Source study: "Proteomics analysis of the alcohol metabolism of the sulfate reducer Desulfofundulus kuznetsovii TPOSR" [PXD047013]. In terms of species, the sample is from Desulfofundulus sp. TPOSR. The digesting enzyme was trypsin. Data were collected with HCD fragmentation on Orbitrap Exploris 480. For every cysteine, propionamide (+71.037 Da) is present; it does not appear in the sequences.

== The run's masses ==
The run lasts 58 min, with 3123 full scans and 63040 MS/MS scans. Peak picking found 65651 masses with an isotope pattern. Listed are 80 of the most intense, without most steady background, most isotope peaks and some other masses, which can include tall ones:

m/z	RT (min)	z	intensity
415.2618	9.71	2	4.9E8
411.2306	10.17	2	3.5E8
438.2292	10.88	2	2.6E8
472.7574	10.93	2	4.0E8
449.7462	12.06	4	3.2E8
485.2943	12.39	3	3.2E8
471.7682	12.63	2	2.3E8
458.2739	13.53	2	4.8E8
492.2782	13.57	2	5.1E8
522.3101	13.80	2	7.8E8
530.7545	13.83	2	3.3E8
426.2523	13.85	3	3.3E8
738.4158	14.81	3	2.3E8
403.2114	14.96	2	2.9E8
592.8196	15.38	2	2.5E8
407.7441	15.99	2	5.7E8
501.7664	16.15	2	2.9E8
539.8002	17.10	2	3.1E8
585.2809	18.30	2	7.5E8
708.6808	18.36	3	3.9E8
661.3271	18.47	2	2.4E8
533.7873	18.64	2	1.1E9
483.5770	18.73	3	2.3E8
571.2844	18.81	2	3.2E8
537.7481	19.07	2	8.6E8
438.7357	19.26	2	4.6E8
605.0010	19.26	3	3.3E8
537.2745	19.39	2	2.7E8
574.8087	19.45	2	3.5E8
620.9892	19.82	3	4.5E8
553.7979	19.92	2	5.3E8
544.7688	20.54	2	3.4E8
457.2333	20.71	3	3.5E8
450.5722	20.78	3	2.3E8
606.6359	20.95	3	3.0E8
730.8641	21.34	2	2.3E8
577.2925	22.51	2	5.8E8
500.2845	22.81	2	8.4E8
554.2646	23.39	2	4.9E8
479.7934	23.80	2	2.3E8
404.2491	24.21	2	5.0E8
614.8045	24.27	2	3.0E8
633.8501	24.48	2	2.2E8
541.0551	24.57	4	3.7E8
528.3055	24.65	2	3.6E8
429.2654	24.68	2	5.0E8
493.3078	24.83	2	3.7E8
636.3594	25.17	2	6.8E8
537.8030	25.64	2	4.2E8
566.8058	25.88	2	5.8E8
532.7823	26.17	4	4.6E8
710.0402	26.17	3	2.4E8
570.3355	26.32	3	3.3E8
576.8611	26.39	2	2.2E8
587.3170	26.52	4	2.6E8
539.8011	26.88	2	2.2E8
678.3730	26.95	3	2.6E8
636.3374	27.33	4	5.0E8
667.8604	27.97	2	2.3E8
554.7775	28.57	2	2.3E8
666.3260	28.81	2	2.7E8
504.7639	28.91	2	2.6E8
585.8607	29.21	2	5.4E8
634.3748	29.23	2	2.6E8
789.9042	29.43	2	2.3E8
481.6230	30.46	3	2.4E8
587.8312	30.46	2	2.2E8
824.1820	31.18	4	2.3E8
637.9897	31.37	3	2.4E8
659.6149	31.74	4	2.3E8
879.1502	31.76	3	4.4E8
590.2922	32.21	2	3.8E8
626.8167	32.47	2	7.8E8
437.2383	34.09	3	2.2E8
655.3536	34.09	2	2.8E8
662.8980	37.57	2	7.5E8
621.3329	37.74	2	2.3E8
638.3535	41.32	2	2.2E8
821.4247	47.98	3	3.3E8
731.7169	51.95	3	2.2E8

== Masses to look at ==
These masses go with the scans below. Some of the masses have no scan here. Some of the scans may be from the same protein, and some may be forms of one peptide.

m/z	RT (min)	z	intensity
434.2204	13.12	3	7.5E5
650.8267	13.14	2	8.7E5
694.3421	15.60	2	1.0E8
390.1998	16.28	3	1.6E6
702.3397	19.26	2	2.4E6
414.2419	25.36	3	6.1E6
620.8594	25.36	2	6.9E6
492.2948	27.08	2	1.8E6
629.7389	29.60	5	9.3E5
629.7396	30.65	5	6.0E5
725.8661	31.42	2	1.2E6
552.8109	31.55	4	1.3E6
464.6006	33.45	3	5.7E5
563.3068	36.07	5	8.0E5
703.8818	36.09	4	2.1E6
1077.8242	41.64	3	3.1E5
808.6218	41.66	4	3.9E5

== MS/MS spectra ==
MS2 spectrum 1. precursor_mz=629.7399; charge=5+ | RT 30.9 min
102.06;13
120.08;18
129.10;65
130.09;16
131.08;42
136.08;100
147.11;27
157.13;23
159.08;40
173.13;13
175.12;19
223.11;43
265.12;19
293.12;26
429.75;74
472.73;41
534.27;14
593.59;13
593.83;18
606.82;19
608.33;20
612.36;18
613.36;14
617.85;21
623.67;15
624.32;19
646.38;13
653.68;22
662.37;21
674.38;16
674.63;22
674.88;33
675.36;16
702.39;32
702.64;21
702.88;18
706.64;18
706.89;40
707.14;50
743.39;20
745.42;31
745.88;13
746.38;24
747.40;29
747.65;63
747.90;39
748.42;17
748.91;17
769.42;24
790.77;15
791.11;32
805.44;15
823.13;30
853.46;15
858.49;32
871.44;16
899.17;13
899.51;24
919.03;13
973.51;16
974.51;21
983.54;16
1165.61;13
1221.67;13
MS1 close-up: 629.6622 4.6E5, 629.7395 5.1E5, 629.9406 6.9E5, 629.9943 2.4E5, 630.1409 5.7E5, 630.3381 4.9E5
Leading candidate: ASYEINPHGPNQPIKLEGLIDPVKGQW(ox)K, 35%
Assignments: 136.08 (Imm-Y), 429.75 (y7++), 129.10 (y1-H2O), 131.08 (a2), 159.08 (b2), 858.49 (y7), 791.11 (y21+++ iso1), 823.13 (y22+++), 147.11 (y1), 662.37 (y5), 973.51 (y8), 130.09 (y1-NH3), 790.77 (y21+++), 534.27 (y4), 102.06 (Imm-E), 919.03 (y16++)

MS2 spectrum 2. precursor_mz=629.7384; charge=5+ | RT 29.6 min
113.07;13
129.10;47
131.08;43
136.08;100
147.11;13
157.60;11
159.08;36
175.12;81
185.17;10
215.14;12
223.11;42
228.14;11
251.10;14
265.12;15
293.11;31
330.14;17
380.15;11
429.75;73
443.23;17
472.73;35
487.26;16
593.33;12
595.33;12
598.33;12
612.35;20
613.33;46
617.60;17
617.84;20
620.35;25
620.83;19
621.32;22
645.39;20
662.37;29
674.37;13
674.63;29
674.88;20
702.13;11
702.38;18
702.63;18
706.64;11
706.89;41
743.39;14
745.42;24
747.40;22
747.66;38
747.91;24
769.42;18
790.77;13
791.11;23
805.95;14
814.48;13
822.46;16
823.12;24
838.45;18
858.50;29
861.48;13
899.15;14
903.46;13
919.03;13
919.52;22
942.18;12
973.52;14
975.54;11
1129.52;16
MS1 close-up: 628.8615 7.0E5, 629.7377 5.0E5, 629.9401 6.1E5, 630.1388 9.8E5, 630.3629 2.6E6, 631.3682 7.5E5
Leading candidate: ASYEINPHGPNQPIKLEGLIDPVKGQW(ox)K, 35%
Assignments: 136.08 (Imm-Y), 429.75 (y7++), 129.10 (y1-H2O), 131.08 (a2), 159.08 (b2), 858.50 (y7), 662.37 (y5), 620.35 (y11-NH3++), 823.12 (y22+++), 791.11 (y21+++ iso1), 487.26 (y8++), 973.52 (y8), 147.11 (y1), 790.77 (y21+++), 380.15 (int. SYE)

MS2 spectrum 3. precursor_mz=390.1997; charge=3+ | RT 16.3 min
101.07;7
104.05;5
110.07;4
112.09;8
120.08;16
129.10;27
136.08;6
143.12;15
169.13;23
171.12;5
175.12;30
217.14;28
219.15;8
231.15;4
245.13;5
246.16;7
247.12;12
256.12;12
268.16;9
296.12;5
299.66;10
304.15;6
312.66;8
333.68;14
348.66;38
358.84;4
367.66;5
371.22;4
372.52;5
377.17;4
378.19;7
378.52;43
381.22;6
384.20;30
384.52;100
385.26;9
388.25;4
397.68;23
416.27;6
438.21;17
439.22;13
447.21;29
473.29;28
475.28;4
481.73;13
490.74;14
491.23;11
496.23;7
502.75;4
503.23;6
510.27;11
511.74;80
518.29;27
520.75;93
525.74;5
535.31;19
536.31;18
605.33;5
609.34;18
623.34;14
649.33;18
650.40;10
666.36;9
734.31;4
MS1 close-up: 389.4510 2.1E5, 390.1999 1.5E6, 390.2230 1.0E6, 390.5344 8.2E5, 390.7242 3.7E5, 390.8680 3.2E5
Leading candidate: KFVPADGGLAR plus a calcium ion in place of two protons (+37.947 Da), site not determined, 90%
Assignments: 384.52 (precursor-NH3+++), 520.75 (y10++), 511.74 (y10-H2O++), 348.66 (b6++), 175.12 (y1), 384.20 (precursor-H2O+++), 447.21 (y9++), 473.29 (y5), 397.68 (y8++), 438.21 (y9-H2O++), 120.08 (Imm-F), 143.12 (int. GL-CO), 112.09 (Imm-R-NH3), 246.16 (y2), 416.27 (y4), 171.12 (int. GL), 377.17 (b7++)

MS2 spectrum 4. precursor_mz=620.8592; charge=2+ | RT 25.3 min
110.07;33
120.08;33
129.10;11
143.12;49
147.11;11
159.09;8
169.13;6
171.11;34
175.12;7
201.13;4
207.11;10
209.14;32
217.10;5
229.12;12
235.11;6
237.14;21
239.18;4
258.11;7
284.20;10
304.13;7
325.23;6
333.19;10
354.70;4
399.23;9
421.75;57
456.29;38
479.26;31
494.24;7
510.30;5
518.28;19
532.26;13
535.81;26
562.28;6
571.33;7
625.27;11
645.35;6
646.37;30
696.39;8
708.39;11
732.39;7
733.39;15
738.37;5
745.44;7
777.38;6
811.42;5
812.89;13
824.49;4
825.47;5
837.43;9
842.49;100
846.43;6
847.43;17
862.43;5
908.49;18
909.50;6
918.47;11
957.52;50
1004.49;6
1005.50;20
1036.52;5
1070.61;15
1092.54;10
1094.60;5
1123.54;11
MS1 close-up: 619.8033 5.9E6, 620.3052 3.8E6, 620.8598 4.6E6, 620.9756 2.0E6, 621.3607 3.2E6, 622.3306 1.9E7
Leading candidate: GLIDPVKGQWK, 99%
Assignments: 842.49 (y7), 421.75 (y7++), 957.52 (y8), 143.12 (a2), 171.11 (b2), 479.26 (y8++), 646.37 (y5), 535.81 (y9++), 518.28 (y4), 1070.61 (y9), 229.12 (int. ID), 129.10 (y1-H2O), 147.11 (y1), 284.20 (b3), 333.19 (y2), 399.23 (b4), 159.09 (Imm-W), 696.39 (int. PVKGQW), 745.44 (y6), 325.23 (int. PVK), 1094.60 (b10), 510.30 (int. PVKGQ), 825.47 (y7-NH3), 201.13 (int. ID-CO)

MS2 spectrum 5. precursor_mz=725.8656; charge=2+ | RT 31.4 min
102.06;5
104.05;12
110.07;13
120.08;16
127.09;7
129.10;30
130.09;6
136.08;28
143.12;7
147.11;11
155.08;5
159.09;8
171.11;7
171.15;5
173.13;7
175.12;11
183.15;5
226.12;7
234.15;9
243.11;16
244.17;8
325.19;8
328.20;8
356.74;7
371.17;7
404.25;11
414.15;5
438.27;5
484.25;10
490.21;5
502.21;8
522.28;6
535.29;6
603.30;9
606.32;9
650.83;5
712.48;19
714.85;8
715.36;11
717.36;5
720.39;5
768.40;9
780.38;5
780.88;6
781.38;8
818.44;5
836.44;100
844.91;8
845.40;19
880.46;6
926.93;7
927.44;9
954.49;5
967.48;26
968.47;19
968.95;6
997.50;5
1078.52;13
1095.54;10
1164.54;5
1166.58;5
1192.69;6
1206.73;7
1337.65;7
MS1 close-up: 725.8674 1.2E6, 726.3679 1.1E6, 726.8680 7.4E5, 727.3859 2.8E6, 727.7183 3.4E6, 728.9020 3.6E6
Leading candidate: IGGGAQMPGFMGISK, 99%
Assignments: 836.44 (y8), 129.10 (y1-H2O), 967.48 (y9), 243.11 (int. GGGA), 120.08 (Imm-F), 1078.52 (y10-NH3), 104.05 (Imm-M), 404.25 (y4), 147.11 (y1), 1095.54 (y10), 484.25 (b6), 234.15 (y2), 603.30 (y12-H2O++), 127.09 (int. PG-CO), 143.12 (a2), 171.11 (b2), 1337.65 (y14), 535.29 (y5), 130.09 (y1-NH3), 490.21 (int. PGFMG), 717.36 (precursor-NH3++), 818.44 (y8-H2O), 1166.58 (y11), 155.08 (int. PG)

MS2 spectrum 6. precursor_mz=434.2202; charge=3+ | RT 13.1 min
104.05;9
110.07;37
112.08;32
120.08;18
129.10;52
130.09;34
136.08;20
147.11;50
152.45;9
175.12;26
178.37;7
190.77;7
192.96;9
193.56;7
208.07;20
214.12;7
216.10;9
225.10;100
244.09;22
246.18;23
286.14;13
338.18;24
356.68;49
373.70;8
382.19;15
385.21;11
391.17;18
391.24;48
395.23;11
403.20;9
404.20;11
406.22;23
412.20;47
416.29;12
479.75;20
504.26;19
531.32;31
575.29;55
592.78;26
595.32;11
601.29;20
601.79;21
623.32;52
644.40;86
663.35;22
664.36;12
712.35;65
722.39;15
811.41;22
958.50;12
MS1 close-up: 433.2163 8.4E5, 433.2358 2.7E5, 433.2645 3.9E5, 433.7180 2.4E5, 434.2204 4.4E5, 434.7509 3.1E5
Leading candidate: VNEFVHANSQR, 99%
Assignments: 712.35 (y6), 575.29 (y5), 356.68 (y6++), 110.07 (Imm-H), 175.12 (y1), 592.78 (y10-NH3++), 406.22 (y7++), 811.41 (y7), 601.79 (y10++ iso1), 601.29 (y10++), 479.75 (y8++), 504.26 (y4), 120.08 (Imm-F), 958.50 (y8), 214.12 (b2)

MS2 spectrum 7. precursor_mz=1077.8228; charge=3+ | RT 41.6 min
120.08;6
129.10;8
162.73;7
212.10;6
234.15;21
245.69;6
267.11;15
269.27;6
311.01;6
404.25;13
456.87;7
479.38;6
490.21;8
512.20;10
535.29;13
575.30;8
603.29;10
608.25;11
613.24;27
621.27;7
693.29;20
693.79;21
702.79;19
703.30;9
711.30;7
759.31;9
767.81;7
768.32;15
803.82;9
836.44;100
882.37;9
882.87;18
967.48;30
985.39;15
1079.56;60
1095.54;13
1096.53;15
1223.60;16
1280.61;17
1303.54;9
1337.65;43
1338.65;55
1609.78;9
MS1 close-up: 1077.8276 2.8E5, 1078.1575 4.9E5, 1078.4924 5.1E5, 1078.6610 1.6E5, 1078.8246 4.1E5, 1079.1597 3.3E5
Against scan 5, this peptide measures about 1780.73 Da heavier. Shared peaks include scan 5's y2, y4, y5, y8, y9, y10 and y14.
Leading candidate: EHGGMTPSGMTFSTMAGTIGGGAQMPGFMGISK, 90%
Assignments: 836.44 (y8), 1338.65 (y14 iso1), 1337.65 (y14), 967.48 (y9), 613.24 (b6), 234.15 (y2), 882.87 (b18-H2O++ iso1), 1280.61 (y13), 1223.60 (y12), 985.39 (b10), 1096.53 (y10 iso1), 267.11 (b2), 1095.54 (y10), 404.25 (y4), 535.29 (y5), 608.25 (b12-H2O++), 512.20 (b5), 882.37 (b18-H2O++), 129.10 (y1-H2O), 621.27 (int. PSGMTF), 711.30 (b14++), 767.81 (b15-H2O++), 120.08 (Imm-F)

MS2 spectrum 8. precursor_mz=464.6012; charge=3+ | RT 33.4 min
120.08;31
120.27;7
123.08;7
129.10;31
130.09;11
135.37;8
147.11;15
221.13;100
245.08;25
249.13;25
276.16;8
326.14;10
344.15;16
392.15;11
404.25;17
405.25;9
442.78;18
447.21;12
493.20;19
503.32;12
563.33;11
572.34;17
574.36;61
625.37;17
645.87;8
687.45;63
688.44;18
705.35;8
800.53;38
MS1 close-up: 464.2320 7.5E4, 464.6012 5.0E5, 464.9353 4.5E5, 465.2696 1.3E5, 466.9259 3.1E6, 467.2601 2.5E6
Leading candidate: TFEDVLLAVKEK, 99%
Assignments: 221.13 (a2), 687.45 (y6), 574.36 (y5), 800.53 (y7), 129.10 (y1-H2O), 120.08 (Imm-F), 245.08 (int. ED), 249.13 (b2), 493.20 (b4), 572.34 (y10++), 404.25 (y3), 344.15 (int. EDV), 147.11 (y1), 503.32 (y4), 392.15 (int. FED), 563.33 (y10-H2O++), 130.09 (y1-NH3), 326.14 (int. EDV-H2O), 645.87 (y11++), 276.16 (y2), 705.35 (b6)

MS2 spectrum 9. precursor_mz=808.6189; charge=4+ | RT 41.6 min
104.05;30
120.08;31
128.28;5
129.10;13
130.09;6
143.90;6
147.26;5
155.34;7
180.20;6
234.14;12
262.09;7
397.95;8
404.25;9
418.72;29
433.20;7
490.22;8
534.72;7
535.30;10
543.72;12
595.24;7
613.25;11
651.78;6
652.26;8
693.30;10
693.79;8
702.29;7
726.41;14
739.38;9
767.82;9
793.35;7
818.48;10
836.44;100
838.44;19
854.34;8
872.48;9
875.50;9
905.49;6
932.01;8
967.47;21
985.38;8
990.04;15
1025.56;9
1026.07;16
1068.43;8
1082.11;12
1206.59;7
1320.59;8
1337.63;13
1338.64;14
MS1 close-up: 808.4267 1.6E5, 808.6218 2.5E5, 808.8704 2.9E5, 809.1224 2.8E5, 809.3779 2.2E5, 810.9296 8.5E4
The same neutral mass as scan 7, in a different charge state and at about the same time. Recurring here: scan 7's b6, b10, y2, y4, y5, y8, y9 and y14.
Leading candidate: EHGGMTPSGMTFSTMAGTIGGGAQMPGFMGISK, 90%
Assignments: 836.44 (y8), 120.08 (Imm-F), 104.05 (Imm-M), 418.72 (y8++), 967.47 (y9), 1338.64 (y14 iso1), 129.10 (y1-H2O), 1337.63 (y14), 543.72 (b11++), 234.14 (y2), 613.25 (b6), 535.30 (y5), 767.82 (b15-H2O++), 739.38 (y7), 404.25 (y4), 985.38 (b10), 854.34 (b9), 1068.43 (b11-H2O), 1320.59 (y14-NH3), 490.22 (int. PGFMG), 702.29 (b14-H2O++), 534.72 (b11-H2O++), 595.24 (b6-H2O), 651.78 (b13-H2O++), 130.09 (y1-NH3)

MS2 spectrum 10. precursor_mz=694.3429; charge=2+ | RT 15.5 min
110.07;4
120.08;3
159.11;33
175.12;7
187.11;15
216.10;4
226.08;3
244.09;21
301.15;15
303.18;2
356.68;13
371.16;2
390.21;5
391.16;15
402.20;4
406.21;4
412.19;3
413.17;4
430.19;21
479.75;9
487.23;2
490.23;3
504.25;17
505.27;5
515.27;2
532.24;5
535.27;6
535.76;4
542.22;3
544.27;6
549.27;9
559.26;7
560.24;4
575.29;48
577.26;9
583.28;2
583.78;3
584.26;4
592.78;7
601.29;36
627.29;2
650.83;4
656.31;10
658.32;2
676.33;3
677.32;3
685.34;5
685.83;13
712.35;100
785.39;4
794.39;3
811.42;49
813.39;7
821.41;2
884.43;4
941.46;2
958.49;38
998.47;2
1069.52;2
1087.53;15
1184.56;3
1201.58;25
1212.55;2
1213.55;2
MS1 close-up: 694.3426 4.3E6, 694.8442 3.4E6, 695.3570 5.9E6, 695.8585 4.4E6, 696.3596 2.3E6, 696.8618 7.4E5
Against scan 6, this peptide measures about 87.03 Da heavier. Shared peaks include that scan's y5, y6, y6++, y7, y7++, y8, y8++ and y10++. Shifted by that mass: that scan's b2 to 301.15 (b3 here).
Leading candidate: SVNEFVHANSQR, 99%
Assignments: 712.35 (y6), 811.42 (y7), 575.29 (y5), 958.49 (y8), 601.29 (y10++), 159.11 (a2), 1201.58 (y10), 244.09 (int. NE), 430.19 (b4), 504.25 (y4), 187.11 (b2), 301.15 (b3), 391.16 (int. NEF), 1087.53 (y9), 356.68 (y6++), 685.83 (precursor-NH3++), 479.75 (y8++), 549.27 (a5), 577.26 (b5), 175.12 (y1), 592.78 (y10-NH3++), 813.39 (b7), 559.26 (b5-H2O), 544.27 (y9++), 535.27 (y9-H2O++), 685.34 (precursor-H2O++), 390.21 (y3), 406.21 (y7++), 110.07 (Imm-H), 650.83 (y11++), 216.10 (int. SQ), 402.20 (a4), 413.17 (b4-NH3), 785.39 (a7), 884.43 (b8), 560.24 (b5-NH3), 535.76 (y9-NH3++), 676.33 (b6), 412.19 (b4-H2O), 226.08 (int. NE-H2O), 120.08 (Imm-F), 490.23 (int. VNEF), 794.39 (y7-NH3), 658.32 (b6-H2O), 303.18 (y2), 941.46 (y8-NH3), 1069.52 (y9-H2O), 487.23 (y4-NH3), 998.47 (b9)

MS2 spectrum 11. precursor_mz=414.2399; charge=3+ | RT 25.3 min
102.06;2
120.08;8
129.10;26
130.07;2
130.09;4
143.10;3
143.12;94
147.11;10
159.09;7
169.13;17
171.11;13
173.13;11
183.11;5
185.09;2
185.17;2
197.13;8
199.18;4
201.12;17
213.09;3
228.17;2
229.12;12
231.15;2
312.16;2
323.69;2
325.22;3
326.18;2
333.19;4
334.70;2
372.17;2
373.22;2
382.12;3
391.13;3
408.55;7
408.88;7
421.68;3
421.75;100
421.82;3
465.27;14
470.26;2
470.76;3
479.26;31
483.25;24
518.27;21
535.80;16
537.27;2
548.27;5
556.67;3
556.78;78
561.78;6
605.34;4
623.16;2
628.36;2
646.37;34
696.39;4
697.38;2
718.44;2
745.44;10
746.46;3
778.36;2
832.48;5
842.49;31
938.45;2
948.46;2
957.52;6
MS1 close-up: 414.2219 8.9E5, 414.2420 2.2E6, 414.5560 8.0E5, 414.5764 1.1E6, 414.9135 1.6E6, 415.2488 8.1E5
Same neutral mass as scan 4, at another charge and at about the same time. Recurring here: that scan's y4, y5, y6, y7, y7++, y8, y8++ and y9++.
Leading candidate: GLIDPVKGQWK, 99%
Assignments: 421.75 (y7++), 143.12 (a2), 646.37 (y5), 842.49 (y7), 479.26 (y8++), 129.10 (y1-H2O), 518.27 (y4), 169.13 (int. PV-CO), 201.12 (int. ID-CO), 535.80 (y9++), 171.11 (b2), 229.12 (int. ID), 745.44 (y6), 147.11 (y1), 197.13 (int. PV), 159.09 (Imm-W), 957.52 (y8), 333.19 (y2), 696.39 (int. PVKGQW), 130.09 (y1-NH3), 213.09 (int. DP), 325.22 (int. PVK), 373.22 (y6++), 470.26 (y8-H2O++), 185.09 (int. DP-CO), 312.16 (int. DPV), 326.18 (int. IDP), 323.69 (y5++), 228.17 (int. VK), 372.17 (int. GQW)

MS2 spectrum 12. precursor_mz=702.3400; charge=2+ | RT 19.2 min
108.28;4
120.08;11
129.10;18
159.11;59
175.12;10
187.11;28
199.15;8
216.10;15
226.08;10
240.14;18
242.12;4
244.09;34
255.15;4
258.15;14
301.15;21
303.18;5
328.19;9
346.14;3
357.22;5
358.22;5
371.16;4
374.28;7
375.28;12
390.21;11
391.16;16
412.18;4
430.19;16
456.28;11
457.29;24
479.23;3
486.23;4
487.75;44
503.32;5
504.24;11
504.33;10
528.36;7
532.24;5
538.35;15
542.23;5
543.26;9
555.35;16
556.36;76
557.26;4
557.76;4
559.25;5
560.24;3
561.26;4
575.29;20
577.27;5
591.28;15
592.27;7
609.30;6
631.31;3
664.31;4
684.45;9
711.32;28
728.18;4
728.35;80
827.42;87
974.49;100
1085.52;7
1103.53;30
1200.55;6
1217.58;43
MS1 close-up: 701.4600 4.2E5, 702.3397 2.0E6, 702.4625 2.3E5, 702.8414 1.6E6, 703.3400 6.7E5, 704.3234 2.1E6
Compared with scan 10, this peptide measures about 15.99 Da heavier. Recurring here: scan 10's b2, b3, b4, b5, y1, y2, y3 and y5. Moved by the same mass, divided by the ion's charge: scan 10's y6 to 728.35, y7 to 827.42, y8 to 974.49, y8++ to 487.75, y9 to 1103.53.
Leading candidate: SVNEFVH(ox)ANSQR, 75%
Assignments: 974.49 (y8), 827.42 (y7), 728.35 (y6), 159.11 (a2), 487.75 (y8++), 1217.58 (y10), 244.09 (int. NE), 1103.53 (y9), 187.11 (b2), 711.32 (y6-NH3), 301.15 (b3), 575.29 (y5), 391.16 (int. NEF), 430.19 (b4), 216.10 (int. SQ), 390.21 (y3), 120.08 (Imm-F), 175.12 (y1), 226.08 (int. NE-H2O), 543.26 (y9-H2O++), 1085.52 (y9-H2O), 1200.55 (y10-NH3), 559.25 (b5-H2O), 303.18 (y2), 577.27 (b5), 412.18 (b4-H2O), 479.23 (y8-NH3++)

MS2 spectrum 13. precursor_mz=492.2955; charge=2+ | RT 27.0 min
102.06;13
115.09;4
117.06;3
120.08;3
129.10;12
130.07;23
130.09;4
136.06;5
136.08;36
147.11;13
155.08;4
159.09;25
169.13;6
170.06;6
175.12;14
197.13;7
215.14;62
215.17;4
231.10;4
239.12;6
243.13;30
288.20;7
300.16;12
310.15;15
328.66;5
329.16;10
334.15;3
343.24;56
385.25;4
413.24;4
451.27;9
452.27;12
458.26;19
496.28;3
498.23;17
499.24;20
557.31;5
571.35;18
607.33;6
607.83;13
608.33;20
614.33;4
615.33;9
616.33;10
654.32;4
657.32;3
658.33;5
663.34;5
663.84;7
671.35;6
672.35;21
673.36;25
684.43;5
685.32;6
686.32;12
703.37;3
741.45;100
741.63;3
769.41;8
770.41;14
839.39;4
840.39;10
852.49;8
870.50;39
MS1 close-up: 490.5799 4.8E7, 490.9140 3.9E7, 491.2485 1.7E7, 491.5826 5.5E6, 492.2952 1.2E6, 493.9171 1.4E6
Leading candidate: LEGLIDPVK, 99%
Assignments: 741.45 (y7), 215.14 (a2), 343.24 (y3), 870.50 (y8), 243.13 (b2), 458.26 (y4), 571.35 (y5), 102.06 (Imm-E), 147.11 (y1), 300.16 (b3), 129.10 (y1-H2O), 852.49 (y8-H2O), 197.13 (int. PV), 169.13 (int. PV-CO), 684.43 (y6), 130.09 (y1-NH3), 413.24 (b4), 385.25 (a4)

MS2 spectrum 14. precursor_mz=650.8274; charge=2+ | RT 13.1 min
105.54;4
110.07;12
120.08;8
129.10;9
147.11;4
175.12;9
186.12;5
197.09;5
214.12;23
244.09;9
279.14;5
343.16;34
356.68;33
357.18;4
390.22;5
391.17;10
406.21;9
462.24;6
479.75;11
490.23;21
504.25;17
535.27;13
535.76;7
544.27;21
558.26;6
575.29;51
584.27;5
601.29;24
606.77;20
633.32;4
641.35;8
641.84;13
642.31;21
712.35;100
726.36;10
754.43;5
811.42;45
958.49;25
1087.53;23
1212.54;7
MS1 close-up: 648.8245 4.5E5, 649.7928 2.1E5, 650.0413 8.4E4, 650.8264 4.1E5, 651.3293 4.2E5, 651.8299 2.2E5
The same neutral mass as scan 6, in a different charge state and at about the same time. Shared peaks include scan 6's y5, y6, y6++, y7, y7++, y8, y8++ and y10++.
Leading candidate: VNEFVHANSQR, 99%
Assignments: 712.35 (y6), 575.29 (y5), 811.42 (y7), 343.16 (b3), 356.68 (y6++), 958.49 (y8), 601.29 (y10++), 214.12 (b2), 1087.53 (y9), 642.31 (precursor-NH3++), 490.23 (b4), 544.27 (y9++), 504.25 (y4), 535.27 (y9-H2O++), 110.07 (Imm-H), 479.75 (y8++), 726.36 (b6), 175.12 (y1), 244.09 (int. NE), 406.21 (y7++), 120.08 (Imm-F), 535.76 (y9-NH3++), 462.24 (a4), 186.12 (a2), 197.09 (b2-NH3), 390.22 (y3)

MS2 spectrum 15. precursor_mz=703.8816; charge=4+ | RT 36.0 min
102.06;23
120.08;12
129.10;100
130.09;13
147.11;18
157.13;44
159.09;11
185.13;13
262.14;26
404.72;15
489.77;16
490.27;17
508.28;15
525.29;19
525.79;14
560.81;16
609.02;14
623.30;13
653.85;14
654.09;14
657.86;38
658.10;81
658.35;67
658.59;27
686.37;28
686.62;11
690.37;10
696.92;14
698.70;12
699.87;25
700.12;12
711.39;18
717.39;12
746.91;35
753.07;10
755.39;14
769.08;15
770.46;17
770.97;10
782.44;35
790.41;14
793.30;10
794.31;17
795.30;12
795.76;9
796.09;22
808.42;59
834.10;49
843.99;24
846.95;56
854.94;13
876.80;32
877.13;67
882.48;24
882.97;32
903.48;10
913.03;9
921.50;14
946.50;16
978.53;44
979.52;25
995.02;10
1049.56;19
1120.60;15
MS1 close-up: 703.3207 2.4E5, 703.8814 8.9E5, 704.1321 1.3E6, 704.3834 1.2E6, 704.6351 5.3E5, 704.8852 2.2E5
Leading candidate: ALKDQLRPQLEEAAEAAGLGKDFVDK, 99%
Assignments: 129.10 (y1-H2O), 877.13 (y24+++ iso1), 808.42 (y7), 846.95 (b15++), 834.10 (y23+++), 157.13 (a2), 978.53 (y9), 782.44 (b14++), 746.91 (b13++), 876.80 (y24+++), 262.14 (y2), 882.48 (b16++), 102.06 (Imm-E), 525.29 (y10++), 1049.56 (y10), 147.11 (y1), 711.39 (b12++), 490.27 (y4-H2O), 560.81 (y11++), 946.50 (b18++), 489.77 (y9++), 404.72 (y7++), 769.08 (b22+++), 508.28 (y4), 1120.60 (y11), 921.50 (y8), 790.41 (y7-H2O), 130.09 (y1-NH3), 623.30 (y5), 185.13 (b2), 120.08 (Imm-F), 753.07 (y21+++), 903.48 (y8-H2O), 795.76 (y22+++)

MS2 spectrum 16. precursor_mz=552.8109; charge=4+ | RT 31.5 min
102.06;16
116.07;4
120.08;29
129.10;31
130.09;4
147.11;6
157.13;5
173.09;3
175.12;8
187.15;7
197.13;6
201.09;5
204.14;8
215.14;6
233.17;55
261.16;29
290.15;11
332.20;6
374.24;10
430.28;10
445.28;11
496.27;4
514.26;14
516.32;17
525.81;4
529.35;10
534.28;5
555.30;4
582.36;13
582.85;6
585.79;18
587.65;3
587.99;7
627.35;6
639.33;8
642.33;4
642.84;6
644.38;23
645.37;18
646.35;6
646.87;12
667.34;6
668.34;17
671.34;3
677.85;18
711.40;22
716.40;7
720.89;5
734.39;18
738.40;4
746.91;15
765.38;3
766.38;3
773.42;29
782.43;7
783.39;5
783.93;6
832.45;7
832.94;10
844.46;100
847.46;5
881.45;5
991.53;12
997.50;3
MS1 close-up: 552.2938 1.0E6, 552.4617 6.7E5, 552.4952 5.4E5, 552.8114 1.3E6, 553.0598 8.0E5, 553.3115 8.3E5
Against scan 15, the neutral mass is about 604.28 Da lighter. Shared peaks include scan 15's b12++, b13++, b14++ and y1. Shifted by that mass: that scan's y7 to 204.14 (y2 here), y9 to 374.24 (y4 here), y10 to 445.28 (y5 here), y11 to 516.32 (y6 here).
Leading candidate: ALKDQLRPQLEEAAEAAGLGK, 99%
Assignments: 129.10 (y1-H2O), 711.40 (b12++), 645.37 (y7), 516.32 (y6), 102.06 (Imm-E), 746.91 (b13++), 514.26 (y11-H2O++), 582.36 (b10++), 646.87 (b11++), 445.28 (y5), 374.24 (y4), 204.14 (y2), 716.40 (y8), 782.43 (b14++), 627.35 (y7-H2O), 147.11 (y1), 157.13 (a2), 525.81 (b9++), 130.09 (y1-NH3), 738.40 (b13-NH3++)

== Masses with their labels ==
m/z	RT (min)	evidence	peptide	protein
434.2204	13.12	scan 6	VNEFVHANSQR	CO-methylating acetyl-CoA synthase (A0A1M6DN89)
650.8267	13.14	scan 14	VNEFVHANSQR	CO-methylating acetyl-CoA synthase (A0A1M6DN89)
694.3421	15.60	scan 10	SVNEFVHANSQR	CO-methylating acetyl-CoA synthase (A0A1M6DN89)
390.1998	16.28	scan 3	KFVPADGGLAR with a calcium ion in place of two protons (+37.947 Da); the site is not settled	CO-methylating acetyl-CoA synthase (A0A1M6DN89)
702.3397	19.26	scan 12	SVNEFVH(ox)ANSQR (uncertain)	CO-methylating acetyl-CoA synthase (A0A1M6DN89), if the peptide is right
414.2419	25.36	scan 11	GLIDPVKGQWK	CO-methylating acetyl-CoA synthase (A0A1M6DN89)
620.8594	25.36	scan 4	GLIDPVKGQWK	CO-methylating acetyl-CoA synthase (A0A1M6DN89)
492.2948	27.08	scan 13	LEGLIDPVK	CO-methylating acetyl-CoA synthase (A0A1M6DN89)
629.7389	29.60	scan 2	ASYEINPHGPNQPIKLEGLIDPVKGQW(ox)K (only a guess)	CO-methylating acetyl-CoA synthase (A0A1M6DN89), if the peptide is right
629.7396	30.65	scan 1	ASYEINPHGPNQPIKLEGLIDPVKGQW(ox)K (only a guess)	CO-methylating acetyl-CoA synthase (A0A1M6DN89), if the peptide is right
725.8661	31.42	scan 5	IGGGAQMPGFMGISK	CO-methylating acetyl-CoA synthase (A0A1M6DN89)
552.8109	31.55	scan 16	ALKDQLRPQLEEAAEAAGLGK	CO-methylating acetyl-CoA synthase (A0A1M6DN89)
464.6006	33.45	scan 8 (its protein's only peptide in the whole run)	TFEDVLLAVKEK	Metal-dependent hydrolase, beta-lactamase superfamily II (A0A1M6J9D6) (rests on one peptide)
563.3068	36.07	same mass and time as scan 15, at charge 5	ALKDQLRPQLEEAAEAAGLGKDFVDK	CO-methylating acetyl-CoA synthase (A0A1M6DN89)
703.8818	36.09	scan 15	ALKDQLRPQLEEAAEAAGLGKDFVDK	CO-methylating acetyl-CoA synthase (A0A1M6DN89)
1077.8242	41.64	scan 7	EHGGMTPSGMTFSTMAGTIGGGAQMPGFMGISK	CO-methylating acetyl-CoA synthase (A0A1M6DN89)
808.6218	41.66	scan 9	EHGGMTPSGMTFSTMAGTIGGGAQMPGFMGISK	CO-methylating acetyl-CoA synthase (A0A1M6DN89)

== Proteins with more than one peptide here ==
- Scans 3, 4, 5, 6, 7, 9, 10, 11, 13, 14, 15 and 16: 9 peptides of CO-methylating acetyl-CoA synthase (SAMN02745219_00980, A0A1M6DN89, Desulfofundulus thermosubterraneus). These scans cover residues 556-580, 620-652, 659-669 and 676-701 of its 732 residues. Scans 1, 2 and 12 may belong here too.